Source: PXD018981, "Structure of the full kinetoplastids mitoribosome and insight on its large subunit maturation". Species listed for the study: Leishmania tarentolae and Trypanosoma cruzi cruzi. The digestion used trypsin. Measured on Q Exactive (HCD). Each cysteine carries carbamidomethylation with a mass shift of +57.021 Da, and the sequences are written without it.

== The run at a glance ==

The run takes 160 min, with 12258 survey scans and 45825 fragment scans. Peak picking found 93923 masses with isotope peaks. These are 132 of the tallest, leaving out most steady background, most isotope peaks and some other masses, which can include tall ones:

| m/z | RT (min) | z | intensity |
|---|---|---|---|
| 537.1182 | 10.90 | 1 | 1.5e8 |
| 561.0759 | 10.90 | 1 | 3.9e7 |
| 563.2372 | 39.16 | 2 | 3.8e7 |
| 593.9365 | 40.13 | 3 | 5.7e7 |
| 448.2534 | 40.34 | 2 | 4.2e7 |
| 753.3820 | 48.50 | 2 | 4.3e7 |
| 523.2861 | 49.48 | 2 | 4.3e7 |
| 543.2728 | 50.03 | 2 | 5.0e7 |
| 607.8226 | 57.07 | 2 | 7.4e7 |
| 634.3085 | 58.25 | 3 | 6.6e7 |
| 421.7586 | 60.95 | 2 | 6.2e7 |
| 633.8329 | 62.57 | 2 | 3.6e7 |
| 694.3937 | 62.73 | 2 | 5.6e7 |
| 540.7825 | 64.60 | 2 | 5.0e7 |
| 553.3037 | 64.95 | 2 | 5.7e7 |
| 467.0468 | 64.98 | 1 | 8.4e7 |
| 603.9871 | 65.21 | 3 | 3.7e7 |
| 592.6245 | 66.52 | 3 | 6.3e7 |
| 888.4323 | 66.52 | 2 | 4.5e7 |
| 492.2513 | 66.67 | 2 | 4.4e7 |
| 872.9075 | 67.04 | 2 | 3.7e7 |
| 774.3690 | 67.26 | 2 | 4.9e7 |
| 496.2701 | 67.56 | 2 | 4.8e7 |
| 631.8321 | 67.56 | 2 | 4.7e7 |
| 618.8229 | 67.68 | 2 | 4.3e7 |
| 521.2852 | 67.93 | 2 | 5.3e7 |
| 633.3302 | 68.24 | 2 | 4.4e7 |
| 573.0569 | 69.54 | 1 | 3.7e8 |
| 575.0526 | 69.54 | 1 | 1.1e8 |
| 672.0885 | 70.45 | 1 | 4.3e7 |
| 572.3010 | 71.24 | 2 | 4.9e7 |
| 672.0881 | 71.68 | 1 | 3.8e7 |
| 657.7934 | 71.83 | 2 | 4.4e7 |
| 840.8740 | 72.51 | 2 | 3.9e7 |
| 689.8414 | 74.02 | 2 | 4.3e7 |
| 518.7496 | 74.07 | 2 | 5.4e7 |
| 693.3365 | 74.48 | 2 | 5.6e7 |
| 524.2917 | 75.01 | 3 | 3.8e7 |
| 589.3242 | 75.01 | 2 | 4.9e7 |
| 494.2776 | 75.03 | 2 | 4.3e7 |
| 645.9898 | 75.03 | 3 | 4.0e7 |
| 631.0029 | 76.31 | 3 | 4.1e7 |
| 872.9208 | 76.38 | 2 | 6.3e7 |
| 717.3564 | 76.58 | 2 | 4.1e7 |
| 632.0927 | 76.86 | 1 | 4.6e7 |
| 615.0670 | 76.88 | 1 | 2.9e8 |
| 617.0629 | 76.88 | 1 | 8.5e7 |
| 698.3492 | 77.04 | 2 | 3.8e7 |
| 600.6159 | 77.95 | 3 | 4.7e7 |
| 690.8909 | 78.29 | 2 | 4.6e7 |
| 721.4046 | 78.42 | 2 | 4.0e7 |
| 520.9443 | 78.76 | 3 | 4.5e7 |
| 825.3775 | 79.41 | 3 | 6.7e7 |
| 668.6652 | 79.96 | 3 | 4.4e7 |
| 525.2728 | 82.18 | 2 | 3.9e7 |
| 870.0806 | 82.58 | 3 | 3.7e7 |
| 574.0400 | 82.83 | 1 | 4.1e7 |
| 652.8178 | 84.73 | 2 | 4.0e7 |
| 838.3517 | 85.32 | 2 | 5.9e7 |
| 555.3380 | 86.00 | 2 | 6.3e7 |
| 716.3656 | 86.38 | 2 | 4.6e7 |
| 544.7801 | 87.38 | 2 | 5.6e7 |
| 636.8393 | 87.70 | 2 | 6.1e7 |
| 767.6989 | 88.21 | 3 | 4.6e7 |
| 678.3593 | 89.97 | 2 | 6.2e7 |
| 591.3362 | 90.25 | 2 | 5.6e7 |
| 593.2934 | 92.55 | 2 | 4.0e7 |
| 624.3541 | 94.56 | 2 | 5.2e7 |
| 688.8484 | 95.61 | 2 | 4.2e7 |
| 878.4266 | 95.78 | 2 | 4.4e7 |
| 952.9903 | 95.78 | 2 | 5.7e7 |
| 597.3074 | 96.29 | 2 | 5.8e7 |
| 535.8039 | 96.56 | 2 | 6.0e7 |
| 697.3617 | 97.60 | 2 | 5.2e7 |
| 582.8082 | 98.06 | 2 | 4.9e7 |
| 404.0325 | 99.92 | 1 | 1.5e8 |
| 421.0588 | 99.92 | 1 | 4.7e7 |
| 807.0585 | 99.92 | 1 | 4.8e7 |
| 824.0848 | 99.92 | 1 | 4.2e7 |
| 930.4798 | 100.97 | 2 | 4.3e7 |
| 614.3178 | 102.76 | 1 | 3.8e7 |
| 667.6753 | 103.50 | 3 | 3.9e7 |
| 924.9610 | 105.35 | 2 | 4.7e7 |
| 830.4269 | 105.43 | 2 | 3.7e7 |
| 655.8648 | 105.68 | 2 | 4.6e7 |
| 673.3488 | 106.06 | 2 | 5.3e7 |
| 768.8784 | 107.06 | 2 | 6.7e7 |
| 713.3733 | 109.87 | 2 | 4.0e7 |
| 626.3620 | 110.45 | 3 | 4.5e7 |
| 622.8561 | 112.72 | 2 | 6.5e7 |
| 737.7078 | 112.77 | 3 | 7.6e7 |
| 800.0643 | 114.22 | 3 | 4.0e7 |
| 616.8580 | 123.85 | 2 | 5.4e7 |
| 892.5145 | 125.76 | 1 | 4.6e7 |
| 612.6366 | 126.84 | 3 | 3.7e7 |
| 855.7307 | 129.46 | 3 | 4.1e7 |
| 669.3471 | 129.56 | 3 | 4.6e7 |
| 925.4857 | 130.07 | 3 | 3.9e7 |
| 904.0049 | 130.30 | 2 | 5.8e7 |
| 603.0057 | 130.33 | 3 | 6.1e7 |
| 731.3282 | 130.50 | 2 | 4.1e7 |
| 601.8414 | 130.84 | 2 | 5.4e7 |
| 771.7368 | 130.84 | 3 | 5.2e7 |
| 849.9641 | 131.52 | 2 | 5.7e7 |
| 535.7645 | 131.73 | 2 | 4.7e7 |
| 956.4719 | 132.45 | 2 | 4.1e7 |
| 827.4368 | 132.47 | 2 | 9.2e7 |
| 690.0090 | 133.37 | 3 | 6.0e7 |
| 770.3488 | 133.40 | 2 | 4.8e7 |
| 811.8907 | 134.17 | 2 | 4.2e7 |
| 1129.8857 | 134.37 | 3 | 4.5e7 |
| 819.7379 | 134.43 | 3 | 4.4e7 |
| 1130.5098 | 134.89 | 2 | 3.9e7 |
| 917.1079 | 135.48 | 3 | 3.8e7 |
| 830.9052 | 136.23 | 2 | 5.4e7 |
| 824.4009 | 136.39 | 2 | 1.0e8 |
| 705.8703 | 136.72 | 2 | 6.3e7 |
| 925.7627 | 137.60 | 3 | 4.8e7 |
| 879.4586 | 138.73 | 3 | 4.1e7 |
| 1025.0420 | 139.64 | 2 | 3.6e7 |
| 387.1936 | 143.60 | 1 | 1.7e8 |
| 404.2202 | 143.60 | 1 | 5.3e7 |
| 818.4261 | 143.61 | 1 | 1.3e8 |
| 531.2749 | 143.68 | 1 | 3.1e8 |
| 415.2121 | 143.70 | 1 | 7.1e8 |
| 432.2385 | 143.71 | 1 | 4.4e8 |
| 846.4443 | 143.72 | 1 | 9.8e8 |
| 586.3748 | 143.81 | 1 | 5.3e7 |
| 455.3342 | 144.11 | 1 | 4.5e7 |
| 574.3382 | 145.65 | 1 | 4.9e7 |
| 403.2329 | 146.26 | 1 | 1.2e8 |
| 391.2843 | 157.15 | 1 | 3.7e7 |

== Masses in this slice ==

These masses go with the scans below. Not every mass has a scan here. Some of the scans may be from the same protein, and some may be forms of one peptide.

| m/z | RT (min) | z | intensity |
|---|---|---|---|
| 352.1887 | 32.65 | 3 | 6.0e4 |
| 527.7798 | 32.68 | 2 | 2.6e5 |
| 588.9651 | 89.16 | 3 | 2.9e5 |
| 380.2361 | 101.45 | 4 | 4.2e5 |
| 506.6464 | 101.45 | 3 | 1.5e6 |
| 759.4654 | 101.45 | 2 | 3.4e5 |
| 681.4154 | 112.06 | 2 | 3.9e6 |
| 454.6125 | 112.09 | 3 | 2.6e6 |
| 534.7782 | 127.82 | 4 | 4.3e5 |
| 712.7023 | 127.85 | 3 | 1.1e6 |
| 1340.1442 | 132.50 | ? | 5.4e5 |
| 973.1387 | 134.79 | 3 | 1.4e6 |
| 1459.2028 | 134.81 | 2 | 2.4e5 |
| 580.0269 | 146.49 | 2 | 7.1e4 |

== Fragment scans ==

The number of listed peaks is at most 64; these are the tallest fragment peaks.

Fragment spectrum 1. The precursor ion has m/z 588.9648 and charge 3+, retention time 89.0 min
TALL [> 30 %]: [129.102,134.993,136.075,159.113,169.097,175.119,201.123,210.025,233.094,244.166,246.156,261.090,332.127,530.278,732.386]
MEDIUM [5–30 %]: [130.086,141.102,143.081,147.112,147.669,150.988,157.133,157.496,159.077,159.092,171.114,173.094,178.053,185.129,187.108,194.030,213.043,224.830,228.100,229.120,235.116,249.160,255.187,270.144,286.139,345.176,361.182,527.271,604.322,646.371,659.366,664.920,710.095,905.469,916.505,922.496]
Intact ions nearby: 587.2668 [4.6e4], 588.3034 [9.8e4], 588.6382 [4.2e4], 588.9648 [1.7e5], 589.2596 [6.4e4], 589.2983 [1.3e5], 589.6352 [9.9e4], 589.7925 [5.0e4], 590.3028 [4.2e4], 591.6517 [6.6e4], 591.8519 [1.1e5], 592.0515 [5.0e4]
Top hit: no peptide assigned

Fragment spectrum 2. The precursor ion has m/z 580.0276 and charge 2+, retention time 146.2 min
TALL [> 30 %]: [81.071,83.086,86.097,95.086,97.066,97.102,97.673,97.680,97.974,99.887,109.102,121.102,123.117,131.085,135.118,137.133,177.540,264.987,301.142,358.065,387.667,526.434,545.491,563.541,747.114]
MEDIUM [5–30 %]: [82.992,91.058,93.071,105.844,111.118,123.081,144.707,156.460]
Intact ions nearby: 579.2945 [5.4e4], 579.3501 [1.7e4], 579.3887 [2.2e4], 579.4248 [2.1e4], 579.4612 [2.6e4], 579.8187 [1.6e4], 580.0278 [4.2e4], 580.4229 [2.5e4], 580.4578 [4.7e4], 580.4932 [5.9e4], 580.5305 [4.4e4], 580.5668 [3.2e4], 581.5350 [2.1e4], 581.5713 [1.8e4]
Top hit: no reliable match

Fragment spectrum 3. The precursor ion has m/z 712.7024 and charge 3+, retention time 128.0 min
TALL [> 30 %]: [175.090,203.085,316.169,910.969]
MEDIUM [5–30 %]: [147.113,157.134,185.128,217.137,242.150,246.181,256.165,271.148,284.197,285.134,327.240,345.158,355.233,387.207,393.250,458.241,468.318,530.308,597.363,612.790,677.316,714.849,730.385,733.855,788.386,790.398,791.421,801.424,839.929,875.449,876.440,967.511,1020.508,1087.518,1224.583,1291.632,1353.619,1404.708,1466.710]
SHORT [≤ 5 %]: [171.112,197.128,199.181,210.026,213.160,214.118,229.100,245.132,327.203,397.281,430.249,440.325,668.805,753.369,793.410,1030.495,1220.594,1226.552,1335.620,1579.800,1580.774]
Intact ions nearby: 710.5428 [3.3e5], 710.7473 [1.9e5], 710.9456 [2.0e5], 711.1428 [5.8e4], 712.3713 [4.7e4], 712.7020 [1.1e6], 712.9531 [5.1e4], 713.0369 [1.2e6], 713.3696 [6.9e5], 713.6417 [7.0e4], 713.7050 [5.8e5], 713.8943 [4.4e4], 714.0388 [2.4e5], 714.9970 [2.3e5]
Top hit: AMIAAVLLEHGNDAAEHFVK
Posterior probability: 99%
Fragment ions: 175.090 a2 | 203.085 b2 | 316.169 b3 | 910.969 y17++ | 1224.583 y11 | 1087.518 y10 | 355.233 internal-IAAV | 185.128 internal-IA | 242.150 internal-AAV | 256.165 internal-IAA | 875.449 y16++ | 530.308 y4 | 393.250 y3 | 967.511 y18++ | 790.398 y14++ | 217.137 internal-MI-CO | 157.134 internal-IA-CO | 1353.619 y12 | 387.207 b4 | 612.790 y11++ | 801.424 y7 | 284.197 internal-AVL | 839.929 y15++ | 733.855 y13++ | 677.316 y12++ | 246.181 y2 | 285.134 internal-HF | 1466.710 y13 | 147.113 y1 | 458.241 b5 | 730.385 y6 | 1030.495 y9 | 171.112 internal-AV | 1579.800 y14 | 197.128 y3++ | 430.249 a5 | 213.160 internal-VL | 245.132 internal-MI | 668.805 y12-NH3++ | 397.281 internal-AVLL

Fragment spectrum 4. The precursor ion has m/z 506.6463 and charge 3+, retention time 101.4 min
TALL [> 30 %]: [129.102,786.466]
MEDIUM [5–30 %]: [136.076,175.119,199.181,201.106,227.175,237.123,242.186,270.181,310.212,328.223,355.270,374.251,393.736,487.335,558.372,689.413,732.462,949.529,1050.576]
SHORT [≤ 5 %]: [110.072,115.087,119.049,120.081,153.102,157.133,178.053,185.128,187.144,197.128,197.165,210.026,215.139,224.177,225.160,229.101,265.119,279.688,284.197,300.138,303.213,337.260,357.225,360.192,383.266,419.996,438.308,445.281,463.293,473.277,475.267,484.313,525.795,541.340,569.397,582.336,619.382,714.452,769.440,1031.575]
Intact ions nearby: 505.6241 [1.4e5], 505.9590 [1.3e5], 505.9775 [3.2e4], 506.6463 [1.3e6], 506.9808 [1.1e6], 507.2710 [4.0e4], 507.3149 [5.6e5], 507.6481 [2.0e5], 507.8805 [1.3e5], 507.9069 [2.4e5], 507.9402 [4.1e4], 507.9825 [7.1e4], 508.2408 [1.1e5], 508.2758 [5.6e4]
Top hit: LKLLTYPMALAKR
Posterior probability: 98%
Fragment ions: 786.466 y7 | 136.076 immonium Y | 558.372 y5 | 689.413 y6 | 487.335 y4 | 199.181 internal-LL-CO | 227.175 internal-LL | 242.186 b2 | 237.123 internal-TY-CO | 175.119 y1 | 374.251 y3 | 1050.576 y9 | 328.223 internal-LLT | 355.270 b3 | 393.736 y7++ | 310.212 internal-LLT-H2O | 949.529 y8 | 732.462 b6 | 201.106 internal-PM-CO | 229.101 internal-PM | 215.139 internal-LT | 225.160 b2-NH3 | 300.138 internal-PMA | 475.267 y8++ | 303.213 y2 | 187.144 internal-LT-CO | 265.119 internal-TY | 337.260 b3-H2O | 714.452 b6-H2O | 569.397 b5 | 157.133 internal-AL-CO | 357.225 y3-NH3 | 197.128 internal-LT-H2O | 582.336 y10++ | 185.128 internal-AL | 224.177 b2-H2O | 279.688 y5++ | 541.340 y5-NH3 | 769.440 y7-NH3 | 525.795 y9++

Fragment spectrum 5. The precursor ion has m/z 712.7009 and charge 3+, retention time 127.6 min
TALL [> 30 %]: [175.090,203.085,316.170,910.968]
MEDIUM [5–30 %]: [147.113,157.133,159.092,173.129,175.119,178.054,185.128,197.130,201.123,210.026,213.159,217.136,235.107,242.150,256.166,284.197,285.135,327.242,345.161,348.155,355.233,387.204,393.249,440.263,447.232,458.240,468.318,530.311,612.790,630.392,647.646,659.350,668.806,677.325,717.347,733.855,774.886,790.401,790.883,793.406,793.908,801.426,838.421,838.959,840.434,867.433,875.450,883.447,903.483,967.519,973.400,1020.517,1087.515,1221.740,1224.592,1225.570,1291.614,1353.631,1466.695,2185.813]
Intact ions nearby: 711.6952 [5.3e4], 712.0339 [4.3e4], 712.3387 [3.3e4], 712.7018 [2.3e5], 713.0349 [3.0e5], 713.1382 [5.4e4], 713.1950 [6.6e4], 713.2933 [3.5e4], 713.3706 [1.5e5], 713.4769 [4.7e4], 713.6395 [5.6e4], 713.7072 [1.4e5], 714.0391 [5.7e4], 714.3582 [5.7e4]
The same precursor as scan 3 and at about the same time. Shared peaks include that scan's y12, y12++, y13, y13++, y14++, y16++, y17++ and y18++.
Top hit: AMIAAVLLEHGNDAAEHFVK
Posterior probability: 99%
Fragment ions: 175.090 a2 | 203.085 b2 | 910.968 y17++ | 316.170 b3 | 1224.592 y11 | 242.150 internal-AAV | 1087.515 y10 | 256.166 internal-IAA | 355.233 internal-IAAV | 790.401 y14++ | 185.128 internal-IA | 387.204 b4 | 530.311 y4 | 284.197 internal-AVL | 393.249 y3 | 967.519 y18++ | 733.855 y13++ | 875.450 y16++ | 157.133 internal-IA-CO | 147.113 y1 | 1353.631 y12 | 1466.695 y13 | 612.790 y11++ | 659.350 y5 | 285.135 internal-HF | 458.240 b5 | 677.325 y12++ | 213.159 internal-VL | 801.426 y7 | 668.806 y12-NH3++ | 197.130 y3++

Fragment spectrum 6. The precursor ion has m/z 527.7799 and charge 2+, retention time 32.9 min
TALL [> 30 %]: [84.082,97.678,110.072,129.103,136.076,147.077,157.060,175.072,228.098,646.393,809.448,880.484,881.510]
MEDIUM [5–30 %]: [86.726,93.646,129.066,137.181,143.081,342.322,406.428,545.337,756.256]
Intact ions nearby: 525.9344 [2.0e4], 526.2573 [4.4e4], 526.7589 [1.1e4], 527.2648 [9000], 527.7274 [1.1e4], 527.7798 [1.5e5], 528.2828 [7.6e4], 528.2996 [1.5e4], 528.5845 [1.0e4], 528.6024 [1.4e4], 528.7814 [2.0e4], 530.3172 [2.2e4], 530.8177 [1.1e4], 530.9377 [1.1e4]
Top hit: SSAYTERLK
Posterior probability: 99%
Fragment ions: 646.393 y5 | 136.076 immonium Y | 228.098 b3-H2O | 147.077 a2 | 157.060 b2-H2O | 880.484 y7 | 175.072 b2 | 809.448 y6 | 84.082 immonium K-NH3 | 129.103 y1-H2O | 545.337 y4

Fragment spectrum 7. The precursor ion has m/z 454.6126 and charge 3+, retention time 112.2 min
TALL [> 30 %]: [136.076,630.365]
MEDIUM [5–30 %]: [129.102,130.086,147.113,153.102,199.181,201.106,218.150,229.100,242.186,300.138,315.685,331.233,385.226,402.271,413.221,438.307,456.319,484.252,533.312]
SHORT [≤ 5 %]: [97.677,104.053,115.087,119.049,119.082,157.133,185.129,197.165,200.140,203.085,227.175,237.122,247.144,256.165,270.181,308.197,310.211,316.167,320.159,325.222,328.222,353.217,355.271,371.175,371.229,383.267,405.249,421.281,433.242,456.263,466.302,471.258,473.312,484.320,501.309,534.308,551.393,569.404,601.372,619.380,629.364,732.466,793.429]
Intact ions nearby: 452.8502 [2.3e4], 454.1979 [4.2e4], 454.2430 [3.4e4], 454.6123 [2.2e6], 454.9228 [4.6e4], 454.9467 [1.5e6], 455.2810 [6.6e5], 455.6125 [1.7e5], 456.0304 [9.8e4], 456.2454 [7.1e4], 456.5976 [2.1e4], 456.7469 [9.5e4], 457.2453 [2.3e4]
Relative to scan 4, the neutral mass is about 156.10 Da lighter. Recurring here: scan 4's b2, b3, b5 and b6. Shifted by that mass: scan 4's y2 to 147.113 (y1 here), y3 to 218.150 (y2 here), y4 to 331.233 (y3 here), y5 to 402.271 (y4 here), y6 to 533.312 (y5 here).
Top hit: LKLLTYPMALAK
Posterior probability: 90%
Runners-up: LKLTLYPMALAK 5%
These differ by one swap of neighbours.
Fragment ions, assuming the first: 136.076 immonium Y | 630.365 y6 | 129.102 y1-H2O | 300.138 internal-PMA | 402.271 y4 | 533.312 y5 | 315.685 y6++ | 218.150 y2 | 147.113 y1 | 201.106 internal-PM-CO | 229.100 internal-PM | 413.221 internal-PMAL | 331.233 y3 | 130.086 y1-NH3 | 242.186 b2 | 199.181 internal-LL-CO | 456.319 internal-KLLT | 227.175 internal-LL | 185.129 internal-AL | 551.393 b5-H2O | 328.222 internal-LLT | 569.404 b5 | 732.466 b6 | 310.211 internal-LLT-H2O | 355.271 b3 | 203.085 internal-MA | 104.053 immonium M | 200.140 y2-H2O | 157.133 internal-AL-CO | 316.167 internal-MAL | 256.165 internal-ALA | 793.429 y7

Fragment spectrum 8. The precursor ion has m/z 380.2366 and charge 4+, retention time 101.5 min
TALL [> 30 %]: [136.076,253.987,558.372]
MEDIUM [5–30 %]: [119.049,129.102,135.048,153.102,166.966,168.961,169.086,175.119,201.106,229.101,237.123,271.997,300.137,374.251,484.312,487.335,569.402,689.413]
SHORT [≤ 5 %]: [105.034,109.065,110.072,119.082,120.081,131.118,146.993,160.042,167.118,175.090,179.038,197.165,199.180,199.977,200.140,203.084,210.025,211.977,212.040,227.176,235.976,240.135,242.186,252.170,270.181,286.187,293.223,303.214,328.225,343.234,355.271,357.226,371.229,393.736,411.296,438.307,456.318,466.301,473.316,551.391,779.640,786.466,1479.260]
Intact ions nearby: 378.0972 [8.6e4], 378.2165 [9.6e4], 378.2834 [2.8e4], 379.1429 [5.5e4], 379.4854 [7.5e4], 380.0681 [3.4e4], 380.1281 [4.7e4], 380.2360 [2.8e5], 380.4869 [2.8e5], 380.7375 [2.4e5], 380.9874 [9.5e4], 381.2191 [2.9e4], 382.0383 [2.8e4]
The same neutral mass as scan 4, in a different charge state and at about the same time. The peaks in common include scan 4's y1, y2, y3, y4, y5, y6, y7 and y7++.
Top hit: LKLLTYPMALAKR
Posterior probability: 90%
Runners-up: LKLTLYPMALAKR 5%
These differ by one swap of neighbours.
Fragment ions, assuming the first: 136.076 immonium Y | 558.372 y5 | 201.106 internal-PM-CO | 689.413 y6 | 175.119 y1 | 229.101 internal-PM | 487.335 y4 | 374.251 y3 | 300.137 internal-PMA | 569.402 b5 | 393.736 y7++ | 456.318 internal-KLLT | 786.466 y7 | 199.180 internal-LL-CO | 355.271 b3 | 551.391 b5-H2O | 242.186 b2 | 227.176 internal-LL | 203.084 internal-MA | 303.214 y2 | 286.187 y2-NH3 | 328.225 internal-LLT | 175.090 internal-MA-CO | 200.140 internal-AK | 357.226 y3-NH3

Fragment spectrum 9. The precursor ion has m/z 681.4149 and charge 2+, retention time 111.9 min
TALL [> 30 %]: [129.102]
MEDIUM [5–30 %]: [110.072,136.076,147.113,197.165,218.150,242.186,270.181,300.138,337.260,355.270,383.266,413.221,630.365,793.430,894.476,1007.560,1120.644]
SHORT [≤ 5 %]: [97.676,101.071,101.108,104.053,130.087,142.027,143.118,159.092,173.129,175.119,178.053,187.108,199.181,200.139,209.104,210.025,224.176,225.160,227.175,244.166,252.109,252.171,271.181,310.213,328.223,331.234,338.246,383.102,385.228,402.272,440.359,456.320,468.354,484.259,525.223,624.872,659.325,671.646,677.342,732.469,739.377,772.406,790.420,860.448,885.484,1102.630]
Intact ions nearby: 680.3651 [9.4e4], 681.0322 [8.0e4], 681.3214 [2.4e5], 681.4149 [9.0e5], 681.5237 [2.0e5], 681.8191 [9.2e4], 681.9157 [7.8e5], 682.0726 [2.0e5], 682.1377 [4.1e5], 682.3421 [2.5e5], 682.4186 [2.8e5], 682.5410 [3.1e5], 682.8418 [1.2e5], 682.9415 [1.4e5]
Same neutral mass as scan 7, at another charge and at about the same time. Shared peaks include that scan's b3, b6, y1, y2, y3, y4, y6 and y7.
Top hit: LKLLTYPMALAK
Posterior probability: 99%
Fragment ions: 129.102 y1-H2O | 242.186 b2 | 1120.644 y10 | 630.365 y6 | 894.476 y8 | 355.270 b3 | 1007.560 y9 | 793.430 y7 | 136.076 immonium Y | 147.113 y1 | 337.260 b3-H2O | 218.150 y2 | 300.138 internal-PMA | 413.221 internal-PMAL | 130.087 y1-NH3 | 624.872 y11++ | 402.272 y4 | 468.354 b4 | 331.234 y3 | 484.259 internal-PMALA | 199.181 internal-LL-CO | 225.160 b2-NH3 | 227.175 internal-LL | 310.213 internal-LLT-H2O | 224.176 b2-H2O | 338.246 b3-NH3 | 328.223 internal-LLT | 1102.630 y10-H2O | 440.359 a4 | 456.320 internal-KLLT | 200.139 y2-H2O | 732.469 b6 | 104.053 immonium M | 101.108 immonium K

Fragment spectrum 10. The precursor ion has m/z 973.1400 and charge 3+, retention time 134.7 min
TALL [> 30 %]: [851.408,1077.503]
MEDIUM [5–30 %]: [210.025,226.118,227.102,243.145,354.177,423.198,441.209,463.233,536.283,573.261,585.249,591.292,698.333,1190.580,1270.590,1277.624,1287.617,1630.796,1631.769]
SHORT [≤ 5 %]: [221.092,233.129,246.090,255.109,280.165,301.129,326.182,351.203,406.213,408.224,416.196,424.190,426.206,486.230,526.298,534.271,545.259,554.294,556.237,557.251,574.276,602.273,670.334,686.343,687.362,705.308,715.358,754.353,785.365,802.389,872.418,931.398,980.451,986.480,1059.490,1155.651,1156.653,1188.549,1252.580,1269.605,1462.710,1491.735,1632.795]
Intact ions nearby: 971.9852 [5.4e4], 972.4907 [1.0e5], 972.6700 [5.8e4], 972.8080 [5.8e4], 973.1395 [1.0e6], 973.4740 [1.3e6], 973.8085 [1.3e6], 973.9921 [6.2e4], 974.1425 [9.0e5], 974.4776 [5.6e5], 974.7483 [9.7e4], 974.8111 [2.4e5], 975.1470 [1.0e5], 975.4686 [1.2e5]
Top hit: GLMNWLSSQGNVPAGQSLPEPYGAGCVK
Posterior probability: 99%
Fragment ions: 1077.503 y10 | 851.408 y8 | 354.177 internal-PAGQ | 1287.617 b12 | 591.292 y6 | 227.102 internal-PE | 441.209 internal-PAGQS | 463.233 y4 | 1630.796 y16 | 698.333 b6-NH3 | 1277.624 y12 | 1190.580 y11 | 1270.590 b12-NH3 | 226.118 internal-PAG | 585.249 b5-NH3 | 715.358 b6 | 602.273 b5 | 754.353 y7 | 554.294 internal-PAGQSL | 1059.490 y10-H2O | 416.196 b4 | 980.451 y9 | 534.271 y5 | 785.365 b7-NH3 | 687.362 a6 | 221.092 internal-YG | 1188.549 b11 | 426.206 y8++ | 1269.605 b12-H2O | 246.090 internal-MN | 1462.710 y14 | 301.129 internal-NW | 406.213 y3 | 545.259 internal-LMNW | 802.389 b7

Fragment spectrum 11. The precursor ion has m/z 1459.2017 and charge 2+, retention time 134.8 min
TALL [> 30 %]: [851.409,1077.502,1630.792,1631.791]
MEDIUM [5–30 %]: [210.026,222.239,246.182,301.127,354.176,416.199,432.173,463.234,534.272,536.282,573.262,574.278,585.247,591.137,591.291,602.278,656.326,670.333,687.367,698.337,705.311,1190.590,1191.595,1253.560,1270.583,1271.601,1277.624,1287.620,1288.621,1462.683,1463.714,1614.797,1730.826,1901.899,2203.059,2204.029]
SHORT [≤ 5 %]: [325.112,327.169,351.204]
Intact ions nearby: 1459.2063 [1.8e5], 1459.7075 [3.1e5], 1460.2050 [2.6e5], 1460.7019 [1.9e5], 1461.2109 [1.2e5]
The same neutral mass as scan 10, in a different charge state and at about the same time. Recurring here: scan 10's y4, y5, y6, y8, y10, y11, y12 and y16.
Top hit: GLMNWLSSQGNVPAGQSLPEPYGAGCVK
Posterior probability: 90%
Fragment ions: 1631.791 y16 iso1 | 1077.502 y10 | 1630.792 y16 | 851.409 y8 | 591.291 y6 | 1288.621 b12 iso1 | 1287.620 b12 | 463.234 y4 | 1277.624 y12 | 1191.595 y11 iso1 | 1270.583 b12-NH3 | 698.337 b6-NH3 | 1190.590 y11 | 534.272 y5 | 354.176 internal-PAGQ | 602.278 b5 | 416.199 b4 | 2203.059 y22 | 585.247 b5-NH3 | 246.182 y2 | 432.173 internal-MNW | 574.278 a5

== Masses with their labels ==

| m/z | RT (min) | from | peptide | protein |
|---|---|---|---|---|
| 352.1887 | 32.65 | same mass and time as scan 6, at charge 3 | SSAYTERLK | Uncharacterized protein (A0A640KHI2) |
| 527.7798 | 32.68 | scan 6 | SSAYTERLK | Uncharacterized protein (A0A640KHI2) |
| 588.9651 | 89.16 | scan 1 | unassigned | - |
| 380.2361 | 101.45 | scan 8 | LKLLTYPMALAKR | Uncharacterized protein (A0A640KHI2) |
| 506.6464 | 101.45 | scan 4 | LKLLTYPMALAKR | Uncharacterized protein (A0A640KHI2) |
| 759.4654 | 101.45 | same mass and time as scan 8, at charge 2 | LKLLTYPMALAKR | Uncharacterized protein (A0A640KHI2) |
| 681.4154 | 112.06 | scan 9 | LKLLTYPMALAK | Uncharacterized protein (A0A640KHI2) |
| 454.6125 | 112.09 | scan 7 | LKLLTYPMALAK | Uncharacterized protein (A0A640KHI2) |
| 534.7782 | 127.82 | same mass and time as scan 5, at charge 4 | AMIAAVLLEHGNDAAEHFVK | RNase III domain-containing protein (A0A640KJA7) |
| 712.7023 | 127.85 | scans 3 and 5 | AMIAAVLLEHGNDAAEHFVK | RNase III domain-containing protein (A0A640KJA7) |
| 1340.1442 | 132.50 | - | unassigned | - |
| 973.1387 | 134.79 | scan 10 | GLMNWLSSQGNVPAGQSLPEPYGAGCVK | RNase III domain-containing protein (A0A640KJA7) |
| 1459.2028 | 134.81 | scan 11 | GLMNWLSSQGNVPAGQSLPEPYGAGCVK | RNase III domain-containing protein (A0A640KJA7) |
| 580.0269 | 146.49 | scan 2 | unassigned | - |

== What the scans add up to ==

- Scans 3, 5, 10 and 11: 2 peptides of RNase III domain-containing protein (LtaPh_2713600, A0A640KJA7). These scans cover residues 170-217 of its 225 residues.
- Scans 4, 6, 7, 8 and 9: 3 peptides of Uncharacterized protein (LtaPh_1503300, A0A640KHI2). These scans cover residues 18-37 of its 799 residues.